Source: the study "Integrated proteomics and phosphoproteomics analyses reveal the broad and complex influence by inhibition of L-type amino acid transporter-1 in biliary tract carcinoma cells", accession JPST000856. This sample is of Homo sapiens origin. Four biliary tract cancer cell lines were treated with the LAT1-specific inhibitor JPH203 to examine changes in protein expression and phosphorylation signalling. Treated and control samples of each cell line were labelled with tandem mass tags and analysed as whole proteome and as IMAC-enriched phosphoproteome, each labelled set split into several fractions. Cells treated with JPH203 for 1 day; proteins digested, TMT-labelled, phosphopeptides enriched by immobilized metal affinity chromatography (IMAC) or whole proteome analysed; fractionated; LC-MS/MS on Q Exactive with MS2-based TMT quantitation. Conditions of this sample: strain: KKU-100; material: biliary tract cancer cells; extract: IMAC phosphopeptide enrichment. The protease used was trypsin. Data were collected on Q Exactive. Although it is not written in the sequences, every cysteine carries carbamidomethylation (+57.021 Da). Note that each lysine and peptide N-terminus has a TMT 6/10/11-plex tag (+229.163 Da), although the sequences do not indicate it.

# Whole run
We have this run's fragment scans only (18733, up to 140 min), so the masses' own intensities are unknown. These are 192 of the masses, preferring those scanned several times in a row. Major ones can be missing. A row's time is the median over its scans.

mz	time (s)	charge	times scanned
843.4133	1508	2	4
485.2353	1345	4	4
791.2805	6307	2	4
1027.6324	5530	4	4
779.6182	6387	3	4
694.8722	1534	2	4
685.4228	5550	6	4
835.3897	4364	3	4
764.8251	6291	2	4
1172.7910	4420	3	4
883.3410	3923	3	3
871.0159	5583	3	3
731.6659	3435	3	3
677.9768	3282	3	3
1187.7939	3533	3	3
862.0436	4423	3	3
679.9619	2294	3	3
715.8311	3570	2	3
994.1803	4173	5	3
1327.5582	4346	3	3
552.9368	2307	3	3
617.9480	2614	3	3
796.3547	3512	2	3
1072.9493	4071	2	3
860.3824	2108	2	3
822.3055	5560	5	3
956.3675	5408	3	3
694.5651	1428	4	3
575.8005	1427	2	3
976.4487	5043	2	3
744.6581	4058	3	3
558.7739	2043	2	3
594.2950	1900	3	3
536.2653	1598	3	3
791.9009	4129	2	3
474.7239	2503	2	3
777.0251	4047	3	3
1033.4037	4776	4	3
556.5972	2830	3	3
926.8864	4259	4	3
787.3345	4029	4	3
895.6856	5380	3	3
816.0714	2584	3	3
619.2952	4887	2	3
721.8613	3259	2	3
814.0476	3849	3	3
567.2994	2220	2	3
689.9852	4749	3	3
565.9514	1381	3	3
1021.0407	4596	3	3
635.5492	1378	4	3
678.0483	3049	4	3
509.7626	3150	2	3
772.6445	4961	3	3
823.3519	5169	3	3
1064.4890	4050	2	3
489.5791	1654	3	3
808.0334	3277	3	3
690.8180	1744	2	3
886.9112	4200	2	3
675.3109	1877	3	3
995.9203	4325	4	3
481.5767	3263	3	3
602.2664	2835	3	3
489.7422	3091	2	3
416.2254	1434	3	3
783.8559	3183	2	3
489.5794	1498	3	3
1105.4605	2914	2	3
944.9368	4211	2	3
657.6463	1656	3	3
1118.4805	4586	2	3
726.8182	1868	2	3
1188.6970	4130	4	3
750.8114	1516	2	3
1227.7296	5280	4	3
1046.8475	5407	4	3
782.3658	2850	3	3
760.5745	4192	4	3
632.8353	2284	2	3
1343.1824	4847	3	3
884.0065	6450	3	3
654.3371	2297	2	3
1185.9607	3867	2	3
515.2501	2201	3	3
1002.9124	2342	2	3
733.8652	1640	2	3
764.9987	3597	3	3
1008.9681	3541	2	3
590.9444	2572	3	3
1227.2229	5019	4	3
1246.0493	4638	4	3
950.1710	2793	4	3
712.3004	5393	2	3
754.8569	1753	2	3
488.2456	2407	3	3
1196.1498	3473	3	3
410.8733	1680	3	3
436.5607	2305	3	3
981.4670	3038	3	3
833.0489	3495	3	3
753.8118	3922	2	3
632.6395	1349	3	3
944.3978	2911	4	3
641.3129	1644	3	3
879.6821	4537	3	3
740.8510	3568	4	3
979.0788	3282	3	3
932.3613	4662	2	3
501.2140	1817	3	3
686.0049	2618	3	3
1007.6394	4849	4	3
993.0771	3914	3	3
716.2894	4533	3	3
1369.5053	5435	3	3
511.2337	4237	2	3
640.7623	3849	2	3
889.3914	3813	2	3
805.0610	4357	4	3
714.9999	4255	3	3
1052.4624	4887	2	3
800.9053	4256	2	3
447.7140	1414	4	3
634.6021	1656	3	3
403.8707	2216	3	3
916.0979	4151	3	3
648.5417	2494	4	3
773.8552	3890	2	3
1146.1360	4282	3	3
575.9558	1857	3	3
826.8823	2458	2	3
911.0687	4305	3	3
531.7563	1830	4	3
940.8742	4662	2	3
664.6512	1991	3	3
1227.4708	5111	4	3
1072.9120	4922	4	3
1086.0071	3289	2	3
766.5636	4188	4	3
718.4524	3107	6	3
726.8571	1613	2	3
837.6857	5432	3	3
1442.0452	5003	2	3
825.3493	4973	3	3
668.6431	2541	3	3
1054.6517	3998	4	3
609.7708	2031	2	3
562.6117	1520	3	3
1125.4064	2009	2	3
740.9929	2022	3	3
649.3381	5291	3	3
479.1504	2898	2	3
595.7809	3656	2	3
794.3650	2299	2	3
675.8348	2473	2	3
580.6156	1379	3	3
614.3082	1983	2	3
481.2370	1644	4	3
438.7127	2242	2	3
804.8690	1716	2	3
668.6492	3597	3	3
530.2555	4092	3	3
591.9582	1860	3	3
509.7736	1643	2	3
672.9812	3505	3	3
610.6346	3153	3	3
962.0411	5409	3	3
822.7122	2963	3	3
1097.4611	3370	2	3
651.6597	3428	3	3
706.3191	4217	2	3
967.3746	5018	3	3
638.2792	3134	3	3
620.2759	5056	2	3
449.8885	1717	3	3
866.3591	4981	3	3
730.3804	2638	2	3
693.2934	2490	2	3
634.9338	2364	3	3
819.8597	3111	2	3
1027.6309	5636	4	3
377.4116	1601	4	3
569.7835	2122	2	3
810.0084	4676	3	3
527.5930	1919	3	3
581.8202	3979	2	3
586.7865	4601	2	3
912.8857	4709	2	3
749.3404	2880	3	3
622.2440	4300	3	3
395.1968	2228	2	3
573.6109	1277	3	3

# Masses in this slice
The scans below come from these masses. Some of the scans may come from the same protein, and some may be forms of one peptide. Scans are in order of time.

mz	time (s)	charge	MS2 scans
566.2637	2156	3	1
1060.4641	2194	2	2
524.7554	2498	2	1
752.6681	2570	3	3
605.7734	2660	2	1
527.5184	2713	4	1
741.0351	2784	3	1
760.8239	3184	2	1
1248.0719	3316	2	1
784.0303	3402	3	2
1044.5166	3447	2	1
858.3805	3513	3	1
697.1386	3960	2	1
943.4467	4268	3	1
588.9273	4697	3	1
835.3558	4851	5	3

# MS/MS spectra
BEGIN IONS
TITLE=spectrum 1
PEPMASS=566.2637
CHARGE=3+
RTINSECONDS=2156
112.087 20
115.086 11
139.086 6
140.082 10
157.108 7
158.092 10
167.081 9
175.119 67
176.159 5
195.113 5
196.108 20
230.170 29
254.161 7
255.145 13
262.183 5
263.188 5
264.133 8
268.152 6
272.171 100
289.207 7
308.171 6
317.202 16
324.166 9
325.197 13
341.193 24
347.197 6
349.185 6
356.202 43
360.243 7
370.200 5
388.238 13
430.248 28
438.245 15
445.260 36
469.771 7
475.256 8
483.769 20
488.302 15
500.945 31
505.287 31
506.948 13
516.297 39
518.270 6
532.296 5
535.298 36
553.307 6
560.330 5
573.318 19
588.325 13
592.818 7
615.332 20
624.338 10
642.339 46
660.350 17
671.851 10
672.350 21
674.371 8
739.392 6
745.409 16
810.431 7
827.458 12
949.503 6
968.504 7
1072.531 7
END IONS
Peak labels: {"175.12": "y1", "272.17": "y2", "317.20": "b1", "388.24": "b2", "445.26": "b3", "516.30": "b4", "573.32": "b5", "157.11": "y1-H2O", "158.09": "y1-NH3", "254.16": "y2-H2O", "255.15": "y2-NH3", "341.19": "y3-H3PO4", "438.25": "y4-H3PO4", "535.30": "y5-H3PO4", "268.15": "y5-H3PO4(2+)", "430.25": "y8-H3PO4(2+)", "642.34": "b6-H3PO4", "739.39": "b7-H3PO4", "810.43": "b8-H3PO4", "483.77": "b9-H3PO4(2+)", "532.30": "b10-H3PO4(2+)", "289.21": "a1", "360.24": "a2", "488.30": "a4", "195.11": "PP internal", "325.20": "PAR internal", "112.09": "Imm-R-NH3", "230.17": "tag ion"}
Sequences that fit:
#1 SAGAGS(ph)PARPPS(ph)PR (0.99)

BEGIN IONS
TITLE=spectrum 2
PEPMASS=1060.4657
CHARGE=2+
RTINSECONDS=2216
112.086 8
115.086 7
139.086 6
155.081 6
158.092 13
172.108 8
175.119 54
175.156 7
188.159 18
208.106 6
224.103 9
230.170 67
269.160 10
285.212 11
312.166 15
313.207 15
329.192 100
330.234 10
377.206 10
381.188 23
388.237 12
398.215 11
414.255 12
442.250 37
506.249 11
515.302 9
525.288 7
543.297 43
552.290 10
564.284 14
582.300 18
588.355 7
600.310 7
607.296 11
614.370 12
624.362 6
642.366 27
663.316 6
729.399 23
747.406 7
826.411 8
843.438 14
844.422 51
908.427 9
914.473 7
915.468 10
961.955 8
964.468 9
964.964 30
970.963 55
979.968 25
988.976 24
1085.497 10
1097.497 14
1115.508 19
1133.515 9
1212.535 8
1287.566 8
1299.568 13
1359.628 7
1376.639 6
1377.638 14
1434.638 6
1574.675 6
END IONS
Peak labels: {"175.12": "y1", "329.19": "y3", "600.31": "y6", "1133.52": "y12", "377.21": "b1", "506.25": "b2", "607.30": "b3", "158.09": "y1-NH3", "312.17": "y3-NH3", "398.22": "y4-H2O", "582.30": "y6-H2O", "1115.51": "y12-H2O", "442.25": "b2-CH4SO", "543.30": "b3-CH4SO", "642.37": "b4-CH4SO", "112.09": "Imm-R-NH3", "230.17": "tag ion"}
Sequences that fit:
#1 M(ox)ETVS(ph)NASSSSNPSSPGR (0.40)
#2 M(ox)ETVSNASSSSNPSS(ph)PGR (0.35)
#3 none of these (0.25)

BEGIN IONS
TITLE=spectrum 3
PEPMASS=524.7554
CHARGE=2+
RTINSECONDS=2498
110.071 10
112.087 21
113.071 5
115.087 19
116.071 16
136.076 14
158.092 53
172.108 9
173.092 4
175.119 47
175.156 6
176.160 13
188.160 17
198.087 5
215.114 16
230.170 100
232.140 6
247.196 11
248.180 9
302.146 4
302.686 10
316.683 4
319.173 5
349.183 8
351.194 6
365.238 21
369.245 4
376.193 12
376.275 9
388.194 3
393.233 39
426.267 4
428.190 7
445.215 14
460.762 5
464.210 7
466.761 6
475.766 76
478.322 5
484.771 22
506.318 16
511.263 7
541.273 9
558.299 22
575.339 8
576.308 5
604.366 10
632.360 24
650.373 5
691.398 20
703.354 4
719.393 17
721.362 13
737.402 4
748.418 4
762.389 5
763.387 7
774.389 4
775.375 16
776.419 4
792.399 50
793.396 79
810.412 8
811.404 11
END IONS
Peak labels: {"175.12": "y1", "232.14": "y2", "319.17": "y3", "376.19": "y4", "393.23": "b1", "506.32": "b2", "158.09": "y1-NH3", "215.11": "y2-NH3", "302.15": "y3-NH3", "445.22": "y5-H3PO4", "558.30": "y6-H3PO4", "575.34": "b3-H3PO4", "632.36": "b4-H3PO4", "719.39": "b5-H3PO4", "776.42": "b6-H3PO4", "365.24": "a1", "478.32": "a2", "475.77": "precursor-H3PO4(2+)", "112.09": "Imm-R-NH3", "136.08": "Imm-Y", "230.17": "tag ion"}
Sequences that fit:
#1 YLS(ph)GSGR (0.99)

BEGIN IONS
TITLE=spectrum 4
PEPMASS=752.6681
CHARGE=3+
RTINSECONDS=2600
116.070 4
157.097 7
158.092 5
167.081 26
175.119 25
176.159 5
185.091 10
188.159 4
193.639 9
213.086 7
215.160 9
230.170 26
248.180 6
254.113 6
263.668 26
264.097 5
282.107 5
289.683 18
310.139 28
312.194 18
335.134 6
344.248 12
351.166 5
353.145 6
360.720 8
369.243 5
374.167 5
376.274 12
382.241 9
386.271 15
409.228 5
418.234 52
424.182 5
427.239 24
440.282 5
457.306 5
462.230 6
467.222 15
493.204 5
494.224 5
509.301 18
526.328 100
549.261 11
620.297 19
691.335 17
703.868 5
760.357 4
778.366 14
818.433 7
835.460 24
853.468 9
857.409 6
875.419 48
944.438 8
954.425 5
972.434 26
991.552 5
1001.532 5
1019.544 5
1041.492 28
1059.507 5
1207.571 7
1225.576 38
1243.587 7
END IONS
Peak labels: {"175.12": "y1", "462.23": "y4", "549.26": "y5", "620.30": "y6", "691.34": "y7", "778.37": "y8", "875.42": "y9", "386.27": "b1", "193.64": "b1(2+)", "457.31": "b2", "467.22": "b6(2+)", "158.09": "y1-NH3", "374.17": "y3-NH3", "760.36": "y8-H2O", "857.41": "y9-H2O", "944.44": "y10-H3PO4", "1041.49": "y11-H3PO4", "1225.58": "y13-H3PO4", "440.28": "b2-NH3", "526.33": "b3-H3PO4", "263.67": "b3-H3PO4(2+)", "312.19": "b4-H3PO4(2+)", "360.72": "b5-H3PO4(2+)", "835.46": "b6-H3PO4", "418.23": "b6-H3PO4(2+)", "1019.54": "b8-H3PO4", "157.10": "PS-CO internal", "167.08": "PS-H2O internal", "185.09": "PS internal", "213.09": "PD internal", "310.14": "PPD internal", "494.22": "PPDPS internal", "230.17": "tag ion"}
Sequences that fit:
#1 RAS(ph)PPDPSPS(ph)PSAASASER (0.95)

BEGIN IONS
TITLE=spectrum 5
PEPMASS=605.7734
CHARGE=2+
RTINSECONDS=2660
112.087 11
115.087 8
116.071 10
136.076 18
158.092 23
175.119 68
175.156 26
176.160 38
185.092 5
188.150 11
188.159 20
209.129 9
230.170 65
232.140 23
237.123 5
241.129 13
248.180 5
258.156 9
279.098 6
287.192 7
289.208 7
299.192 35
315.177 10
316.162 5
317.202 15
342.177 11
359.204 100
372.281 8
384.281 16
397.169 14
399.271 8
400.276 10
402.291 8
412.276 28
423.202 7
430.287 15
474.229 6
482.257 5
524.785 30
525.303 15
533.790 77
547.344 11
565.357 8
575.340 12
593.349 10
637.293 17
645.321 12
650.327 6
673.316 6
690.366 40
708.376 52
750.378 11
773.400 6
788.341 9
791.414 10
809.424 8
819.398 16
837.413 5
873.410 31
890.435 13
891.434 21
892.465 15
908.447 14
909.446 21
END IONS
Peak labels: {"175.12": "y1", "423.20": "y3", "397.17": "b1", "673.32": "b3", "788.34": "b4", "158.09": "y1-NH3", "258.16": "y2-CH4SO", "359.20": "y3-CH4SO", "474.23": "y4-CH4SO", "637.29": "y5-CH4SO", "750.38": "y6-CH4SO", "412.28": "b2-H3PO4", "575.34": "b3-H3PO4", "690.37": "b4-H3PO4", "791.41": "b5-H3PO4", "482.26": "a2", "645.32": "a3", "112.09": "Imm-R-NH3", "136.08": "Imm-Y", "230.17": "tag ion"}
Sequences that fit:
#1 S(ph)IYDTM(ox)R (0.99)

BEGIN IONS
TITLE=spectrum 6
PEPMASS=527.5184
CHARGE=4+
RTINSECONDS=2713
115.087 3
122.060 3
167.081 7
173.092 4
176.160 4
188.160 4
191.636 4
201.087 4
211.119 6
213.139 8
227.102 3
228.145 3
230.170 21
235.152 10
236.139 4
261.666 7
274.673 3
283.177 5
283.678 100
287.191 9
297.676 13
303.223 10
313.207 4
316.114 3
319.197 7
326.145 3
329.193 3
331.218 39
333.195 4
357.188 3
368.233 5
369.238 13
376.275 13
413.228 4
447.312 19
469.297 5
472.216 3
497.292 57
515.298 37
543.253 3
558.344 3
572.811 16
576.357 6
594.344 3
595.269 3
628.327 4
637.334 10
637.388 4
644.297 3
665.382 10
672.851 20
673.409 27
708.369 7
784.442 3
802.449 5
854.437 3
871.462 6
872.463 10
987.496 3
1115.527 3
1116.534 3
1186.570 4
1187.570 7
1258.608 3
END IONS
Peak labels: {"376.28": "y1", "447.31": "y2", "576.36": "y3", "673.41": "y4", "802.45": "y5", "515.30": "y7(2+)", "572.81": "y8(2+)", "637.33": "y9(2+)", "672.85": "y10(2+)", "708.37": "y11(2+)", "331.22": "b1", "595.27": "b3", "558.34": "y3-H2O", "784.44": "y5-H2O", "628.33": "y9-H2O(2+)", "497.29": "b3-H3PO4", "594.34": "b4-H3PO4", "665.38": "b5-H3PO4", "644.30": "b10-H2O(2+)", "303.22": "a1", "173.09": "AE-CO internal", "201.09": "AE internal", "227.10": "EP internal", "228.15": "AR internal", "316.11": "AED internal", "357.19": "ARE internal", "472.22": "EDAR internal", "230.17": "tag ion"}
Sequences that fit:
#1 TPS(ph)PAAEDAREPEAK (0.98)

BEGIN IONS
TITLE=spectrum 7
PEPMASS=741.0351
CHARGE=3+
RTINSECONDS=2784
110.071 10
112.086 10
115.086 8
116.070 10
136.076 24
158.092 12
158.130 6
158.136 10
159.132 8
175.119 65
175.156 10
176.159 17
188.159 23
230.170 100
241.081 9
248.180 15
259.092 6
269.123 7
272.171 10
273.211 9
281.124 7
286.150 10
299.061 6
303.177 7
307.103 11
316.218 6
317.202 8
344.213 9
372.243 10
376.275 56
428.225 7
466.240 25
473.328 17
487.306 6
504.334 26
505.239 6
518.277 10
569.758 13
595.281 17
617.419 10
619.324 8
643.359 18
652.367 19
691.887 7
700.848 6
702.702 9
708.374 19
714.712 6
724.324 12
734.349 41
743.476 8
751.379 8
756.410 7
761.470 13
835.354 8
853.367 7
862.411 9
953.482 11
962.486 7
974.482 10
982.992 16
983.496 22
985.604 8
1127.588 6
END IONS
Peak labels: {"175.12": "y1", "303.18": "y2", "466.24": "y3", "595.28": "y4", "724.32": "y5", "853.37": "y6", "505.24": "y7(2+)", "569.76": "y8(2+)", "317.20": "b1", "158.09": "y1-NH3", "286.15": "y2-NH3", "835.35": "y6-H2O", "743.48": "b3-H3PO4", "372.24": "b3-H3PO4(2+)", "985.60": "b5-H3PO4", "708.37": "precursor-H3PO4(3+)", "112.09": "Imm-R-NH3", "136.08": "Imm-Y", "230.17": "tag ion"}
Sequences that fit:
#1 SKS(ph)IEEREEEYQR (0.90)
#2 S(ph)KSIEEREEEYQR (0.05)

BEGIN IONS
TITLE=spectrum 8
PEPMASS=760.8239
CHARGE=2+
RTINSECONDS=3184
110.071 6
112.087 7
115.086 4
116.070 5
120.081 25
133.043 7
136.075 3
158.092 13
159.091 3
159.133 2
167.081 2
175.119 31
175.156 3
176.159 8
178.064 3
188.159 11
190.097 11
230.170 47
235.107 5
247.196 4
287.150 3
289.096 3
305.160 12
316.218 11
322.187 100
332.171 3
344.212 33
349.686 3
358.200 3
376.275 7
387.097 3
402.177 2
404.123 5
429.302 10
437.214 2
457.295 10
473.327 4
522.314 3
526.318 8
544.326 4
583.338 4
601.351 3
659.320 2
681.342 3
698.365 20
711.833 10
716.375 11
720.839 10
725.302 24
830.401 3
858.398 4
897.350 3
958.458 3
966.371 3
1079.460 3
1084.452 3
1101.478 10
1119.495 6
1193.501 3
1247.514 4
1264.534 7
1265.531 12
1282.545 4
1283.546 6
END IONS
Peak labels: {"175.12": "y1", "322.19": "y2", "437.21": "y3", "725.30": "y5", "897.35": "y7", "344.21": "b1", "457.30": "b2", "158.09": "y1-NH3", "305.16": "y2-NH3", "966.37": "y8-H3PO4", "1079.46": "y9-H3PO4", "526.32": "b3-H3PO4", "583.34": "b4-H3PO4", "698.37": "b5-H3PO4", "858.40": "b6-H3PO4", "1101.48": "b8-H3PO4", "316.22": "a1", "429.30": "a2", "711.83": "precursor-H3PO4(2+)", "289.10": "CQ internal", "404.12": "DCQ internal", "112.09": "Imm-R-NH3", "120.08": "Imm-F", "133.04": "Imm-C(cam)", "230.17": "tag ion"}
Sequences that fit:
#1 NLS(ph)GDCQDFR (0.99)

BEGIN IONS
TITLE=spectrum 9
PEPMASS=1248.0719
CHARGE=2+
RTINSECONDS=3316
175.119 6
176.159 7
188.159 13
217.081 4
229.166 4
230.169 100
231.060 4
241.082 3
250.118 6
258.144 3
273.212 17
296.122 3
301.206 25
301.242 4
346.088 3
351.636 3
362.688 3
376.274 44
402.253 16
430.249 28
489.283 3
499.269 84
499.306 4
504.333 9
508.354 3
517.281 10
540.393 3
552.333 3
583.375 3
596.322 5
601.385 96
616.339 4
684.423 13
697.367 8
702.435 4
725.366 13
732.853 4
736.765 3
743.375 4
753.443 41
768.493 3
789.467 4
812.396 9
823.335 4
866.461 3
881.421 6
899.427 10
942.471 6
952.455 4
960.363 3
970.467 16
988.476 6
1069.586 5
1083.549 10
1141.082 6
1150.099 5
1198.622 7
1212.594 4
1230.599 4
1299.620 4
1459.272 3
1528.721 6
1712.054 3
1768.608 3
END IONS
Peak labels: {"376.27": "y1", "504.33": "y2", "601.39": "y3", "702.44": "y4", "789.47": "y5", "301.21": "b1", "430.25": "b2", "517.28": "b3", "743.38": "b5", "988.48": "b8", "1230.60": "b10", "583.38": "y3-H2O", "684.42": "y4-H2O", "499.27": "b3-H2O", "596.32": "b4-H2O", "725.37": "b5-H2O", "812.40": "b6-H2O", "899.43": "b7-H2O", "970.47": "b8-H2O", "1083.55": "b9-H2O", "1212.59": "b10-H2O", "1299.62": "b11-H3PO4", "273.21": "a1", "402.25": "a2", "489.28": "a3", "217.08": "ES internal", "230.17": "tag ion"}
Sequences that fit:
#1 AESPESSAIES(ph)T(ph)QSTPQK (0.20)
#2 AESPESSAIES(ph)TQST(ph)PQK (0.20)
#3 AES(ph)PESSAIESTQST(ph)PQK (0.10)
#4 AES(ph)PESSAIEST(ph)QSTPQK (0.10)
#5 none of these (0.40)

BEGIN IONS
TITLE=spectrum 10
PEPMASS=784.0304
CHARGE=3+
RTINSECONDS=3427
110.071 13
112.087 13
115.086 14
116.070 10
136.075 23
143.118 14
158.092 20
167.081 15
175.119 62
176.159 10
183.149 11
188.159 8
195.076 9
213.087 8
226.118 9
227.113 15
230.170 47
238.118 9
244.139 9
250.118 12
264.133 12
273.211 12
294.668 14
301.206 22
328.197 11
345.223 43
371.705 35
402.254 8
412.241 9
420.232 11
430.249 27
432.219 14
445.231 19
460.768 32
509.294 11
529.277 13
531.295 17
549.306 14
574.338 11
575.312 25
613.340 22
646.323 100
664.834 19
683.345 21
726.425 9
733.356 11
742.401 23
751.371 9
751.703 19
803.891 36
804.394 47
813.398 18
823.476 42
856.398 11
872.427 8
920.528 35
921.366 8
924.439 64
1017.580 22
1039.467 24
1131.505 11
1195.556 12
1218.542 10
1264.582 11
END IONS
Peak labels: {"175.12": "y1", "345.22": "y3", "575.31": "y5", "924.44": "y8", "1039.47": "y9", "1195.56": "y11", "301.21": "b1", "430.25": "b2", "531.30": "b3", "158.09": "y1-NH3", "328.20": "y3-NH3", "1264.58": "y12-H3PO4", "803.89": "y15-H3PO4(2+)", "412.24": "b2-H2O", "273.21": "a1", "402.25": "a2", "112.09": "Imm-R-NH3", "136.08": "Imm-Y", "230.17": "tag ion", "804.39": "y15-H3PO4(2+)+i"}
Sequences that fit:
#1 AETNSRVS(ph)GVDGYETEGIR isolated at M+1 (0.55)
#2 AETNS(ph)RVSGVDGYETEGIR isolated at M+1 (0.20)
#3 AET(ph)N(deam)SRVSGVDGYETEGIR (0.15)

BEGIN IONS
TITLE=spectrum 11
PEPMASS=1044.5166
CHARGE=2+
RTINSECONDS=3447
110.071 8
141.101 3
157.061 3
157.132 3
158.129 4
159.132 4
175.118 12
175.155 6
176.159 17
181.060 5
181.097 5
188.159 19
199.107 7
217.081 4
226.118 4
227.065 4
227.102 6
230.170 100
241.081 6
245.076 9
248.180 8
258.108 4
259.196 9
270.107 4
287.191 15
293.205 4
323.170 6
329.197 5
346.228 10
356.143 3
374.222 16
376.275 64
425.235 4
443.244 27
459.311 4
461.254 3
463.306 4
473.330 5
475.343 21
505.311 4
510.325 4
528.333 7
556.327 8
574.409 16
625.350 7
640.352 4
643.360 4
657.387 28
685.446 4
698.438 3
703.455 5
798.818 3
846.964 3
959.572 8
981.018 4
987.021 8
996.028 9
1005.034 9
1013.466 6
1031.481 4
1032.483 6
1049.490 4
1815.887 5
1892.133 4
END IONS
Peak labels: {"376.28": "y1", "475.34": "y2", "574.41": "y3", "703.46": "y4", "959.57": "y7", "287.19": "b1", "374.22": "b2", "461.25": "b3", "685.45": "y4-H2O", "443.24": "b3-H2O", "556.33": "b4-H2O", "643.36": "b5-H3PO4", "1031.48": "b9-H3PO4", "259.20": "a1", "346.23": "a2", "230.17": "tag ion"}
Sequences that fit:
#1 GSSLS(ph)GTDDGAQEVVK (0.65)
#2 GSSLSGT(ph)DDGAQEVVK (0.20)
#3 GSS(ph)LSGTDDGAQEVVK (0.10)

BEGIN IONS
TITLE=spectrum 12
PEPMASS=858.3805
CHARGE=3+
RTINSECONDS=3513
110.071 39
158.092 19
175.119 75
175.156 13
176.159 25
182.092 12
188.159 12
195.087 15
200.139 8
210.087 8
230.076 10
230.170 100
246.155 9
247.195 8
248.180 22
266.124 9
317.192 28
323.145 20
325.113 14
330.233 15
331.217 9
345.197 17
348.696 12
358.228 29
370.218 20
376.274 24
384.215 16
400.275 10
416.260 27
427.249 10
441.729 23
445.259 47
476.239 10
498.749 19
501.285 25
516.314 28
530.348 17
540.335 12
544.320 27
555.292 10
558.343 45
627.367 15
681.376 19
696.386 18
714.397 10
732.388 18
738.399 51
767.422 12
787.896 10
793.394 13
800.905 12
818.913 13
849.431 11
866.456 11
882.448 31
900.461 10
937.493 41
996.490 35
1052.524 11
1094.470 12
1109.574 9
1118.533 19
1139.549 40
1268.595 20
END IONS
Peak labels: {"175.12": "y1", "246.16": "y2", "317.19": "y3", "416.26": "y4", "544.32": "y5", "681.38": "y6", "738.40": "y7", "866.46": "y8", "937.49": "y9", "1052.52": "y10", "1139.55": "y11", "1268.60": "y12", "358.23": "b1", "445.26": "b2", "558.34": "b3", "158.09": "y1-NH3", "849.43": "y8-NH3", "427.25": "b2-H2O", "540.34": "b3-H2O", "627.37": "b4-H3PO4", "1094.47": "b8-H3PO4", "330.23": "a1", "530.35": "a3", "195.09": "GH internal", "230.08": "DN internal", "266.12": "HQ internal", "323.15": "QGH internal", "110.07": "Imm-H", "230.17": "tag ion"}
Sequences that fit:
#1 QSLS(ph)S(ph)ADNLESDAQGHQVAAR (0.98)

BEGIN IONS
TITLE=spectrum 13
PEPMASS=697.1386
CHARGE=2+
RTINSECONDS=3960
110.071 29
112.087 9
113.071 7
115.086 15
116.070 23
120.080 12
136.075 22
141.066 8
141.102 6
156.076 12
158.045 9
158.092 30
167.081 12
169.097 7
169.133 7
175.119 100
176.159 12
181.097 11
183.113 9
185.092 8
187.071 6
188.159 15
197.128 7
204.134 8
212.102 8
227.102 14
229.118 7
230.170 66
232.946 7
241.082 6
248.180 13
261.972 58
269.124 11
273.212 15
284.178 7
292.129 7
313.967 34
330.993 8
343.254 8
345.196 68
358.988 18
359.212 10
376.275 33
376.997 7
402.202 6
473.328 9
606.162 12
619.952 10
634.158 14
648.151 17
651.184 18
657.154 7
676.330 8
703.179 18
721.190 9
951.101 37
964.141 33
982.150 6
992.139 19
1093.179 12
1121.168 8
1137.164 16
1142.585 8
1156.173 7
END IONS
Peak labels: none
Sequences that fit: no reliable match

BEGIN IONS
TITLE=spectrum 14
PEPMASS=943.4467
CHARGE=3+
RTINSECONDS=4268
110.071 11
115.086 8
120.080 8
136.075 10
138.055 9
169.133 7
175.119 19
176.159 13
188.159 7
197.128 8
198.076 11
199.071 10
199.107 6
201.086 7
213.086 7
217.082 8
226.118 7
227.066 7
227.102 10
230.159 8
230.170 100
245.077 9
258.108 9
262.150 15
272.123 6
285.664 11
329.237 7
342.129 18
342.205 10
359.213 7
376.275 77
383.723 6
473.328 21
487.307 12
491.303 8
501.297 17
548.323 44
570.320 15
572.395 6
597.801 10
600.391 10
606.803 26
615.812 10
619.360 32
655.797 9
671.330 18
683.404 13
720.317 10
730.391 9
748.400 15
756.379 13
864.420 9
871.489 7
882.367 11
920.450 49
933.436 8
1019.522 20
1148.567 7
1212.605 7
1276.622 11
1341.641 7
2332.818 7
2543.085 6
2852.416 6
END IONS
Peak labels: {"376.28": "y1", "491.30": "y2", "548.32": "y3", "619.36": "y4", "748.40": "y5", "920.45": "y7", "1019.52": "y8", "1148.57": "y9", "1276.62": "y11", "501.30": "b2", "655.80": "b9(2+)", "720.32": "b10(2+)", "730.39": "y5-H2O", "570.32": "b3-H3PO4", "285.66": "b3-H3PO4(2+)", "683.40": "b4-H3PO4", "342.21": "b4-H3PO4(2+)", "864.42": "b5-H2O", "871.49": "b6-H3PO4", "1212.61": "b9-H3PO4", "606.80": "b9-H3PO4(2+)", "1341.64": "b10-H3PO4", "671.33": "b10-H3PO4(2+)", "756.38": "b12-H3PO4(2+)", "199.11": "PE-CO internal", "201.09": "AE internal", "217.08": "ED-CO internal", "227.07": "ED-H2O internal", "227.10": "PE internal", "245.08": "ED internal", "258.11": "GAE internal", "272.12": "VGD internal", "342.13": "PED internal", "230.17": "tag ion"}
Sequences that fit:
#1 RDS(ph)LTSPEDELGAEVGDEAGDK (0.99)

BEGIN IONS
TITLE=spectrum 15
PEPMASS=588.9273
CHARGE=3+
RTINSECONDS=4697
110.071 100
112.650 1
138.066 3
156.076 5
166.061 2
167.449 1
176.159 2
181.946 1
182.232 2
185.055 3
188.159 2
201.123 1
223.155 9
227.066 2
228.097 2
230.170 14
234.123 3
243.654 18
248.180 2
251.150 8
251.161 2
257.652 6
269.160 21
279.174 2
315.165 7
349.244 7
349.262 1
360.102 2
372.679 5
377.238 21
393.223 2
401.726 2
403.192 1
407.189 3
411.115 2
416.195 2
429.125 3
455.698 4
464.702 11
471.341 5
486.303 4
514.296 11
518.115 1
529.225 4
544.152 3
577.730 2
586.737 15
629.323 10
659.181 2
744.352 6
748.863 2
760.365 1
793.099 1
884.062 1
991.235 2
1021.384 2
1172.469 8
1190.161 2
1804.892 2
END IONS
Peak labels: {"269.16": "y2", "377.24": "b1", "514.30": "b2", "257.65": "b2(2+)", "629.32": "b3", "315.17": "b3(2+)", "744.35": "b4", "372.68": "b4(2+)", "251.15": "y2-H2O", "407.19": "b5-H3PO4(2+)", "464.70": "b6-H3PO4(2+)", "529.23": "b7-H3PO4(2+)", "1172.47": "b8-H3PO4", "586.74": "b8-H3PO4(2+)", "349.24": "a1", "486.30": "a2", "360.10": "DED internal", "110.07": "Imm-H", "230.17": "tag ion"}
Sequences that fit:
#1 FHDDS(ph)DEDLLHI (0.99)

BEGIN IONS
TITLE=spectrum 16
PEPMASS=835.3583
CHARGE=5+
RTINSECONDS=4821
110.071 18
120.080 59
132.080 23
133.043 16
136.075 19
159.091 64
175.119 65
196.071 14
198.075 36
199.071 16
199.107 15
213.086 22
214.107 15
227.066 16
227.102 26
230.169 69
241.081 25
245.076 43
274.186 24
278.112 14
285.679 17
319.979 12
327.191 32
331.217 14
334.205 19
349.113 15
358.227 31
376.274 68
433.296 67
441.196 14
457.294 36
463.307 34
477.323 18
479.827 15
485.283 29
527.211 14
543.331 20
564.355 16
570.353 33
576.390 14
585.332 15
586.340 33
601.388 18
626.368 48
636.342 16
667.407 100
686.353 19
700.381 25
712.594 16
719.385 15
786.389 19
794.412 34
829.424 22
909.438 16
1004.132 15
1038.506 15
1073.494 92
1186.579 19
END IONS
Peak labels: {"376.27": "y1", "433.30": "y2", "570.35": "y3", "285.68": "y3(2+)", "667.41": "y4", "334.21": "y4(2+)", "358.23": "b2", "457.29": "b3", "586.34": "b4", "700.38": "b5", "829.42": "b6", "1073.49": "b8", "1186.58": "b9", "110.07": "Imm-H", "159.09": "Imm-W", "230.17": "tag ion"}
Sequences that fit:
#1 GAVENEEDLPELS(ph)DS(ph)GDEAAWEDEDDADLPHGK (0.90)

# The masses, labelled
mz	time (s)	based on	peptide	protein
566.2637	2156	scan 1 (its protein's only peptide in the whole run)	SAGAGS(ph)PARPPS(ph)PR	LSM11 (rests on one peptide)
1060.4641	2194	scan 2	M(ox)ETVS(ph)NASSSSNPSSPGR (only a guess)	PDS5B, if the peptide is right
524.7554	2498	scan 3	YLS(ph)GSGR	ARFGEF2
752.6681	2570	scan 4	RAS(ph)PPDPSPS(ph)PSAASASER	ICE1
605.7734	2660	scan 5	S(ph)IYDTM(ox)R	MACF1
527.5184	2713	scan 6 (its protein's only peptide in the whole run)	TPS(ph)PAAEDAREPEAK	SYMPK (rests on one peptide)
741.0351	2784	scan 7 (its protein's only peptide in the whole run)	SKS(ph)IEEREEEYQR (site uncertain)	R3HDM1 (or a close relative) (rests on one peptide)
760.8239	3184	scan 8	NLS(ph)GDCQDFR	MACF1
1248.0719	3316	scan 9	AESPESSAIES(ph)T(ph)QSTPQK (only a guess)	PDS5B, if the peptide is right
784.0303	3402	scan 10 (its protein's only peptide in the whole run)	AETNSRVS(ph)GVDGYETEGIR isolated at M+1 (modification uncertain)	MCM6 (rests on one peptide)
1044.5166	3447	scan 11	GSSLS(ph)GTDDGAQEVVK (site uncertain)	ARFGEF2
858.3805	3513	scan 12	QSLS(ph)S(ph)ADNLESDAQGHQVAAR	ARFGEF2
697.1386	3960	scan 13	unlabelled	-
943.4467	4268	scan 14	RDS(ph)LTSPEDELGAEVGDEAGDK	FAM171A2
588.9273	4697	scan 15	FHDDS(ph)DEDLLHI	IGF2R
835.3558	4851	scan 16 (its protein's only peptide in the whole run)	GAVENEEDLPELS(ph)DS(ph)GDEAAWEDEDDADLPHGK	PRMT3 (rests on one peptide)

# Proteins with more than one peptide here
- Scans 3, 11 and 12: 3 peptides of Brefeldin A-inhibited guanine nucleotide-exchange protein 2 (ARFGEF2, Q9Y6D5). These scans cover residues 275-290, 345-365 and 1013-1019 of its 1785 residues.
- Scans 5 and 8: 2 peptides of Microtubule-actin cross-linking factor 1, isoforms 6/7 (MACF1, O94854). These scans cover residues 37-43 and 211-220 of its 3515 residues.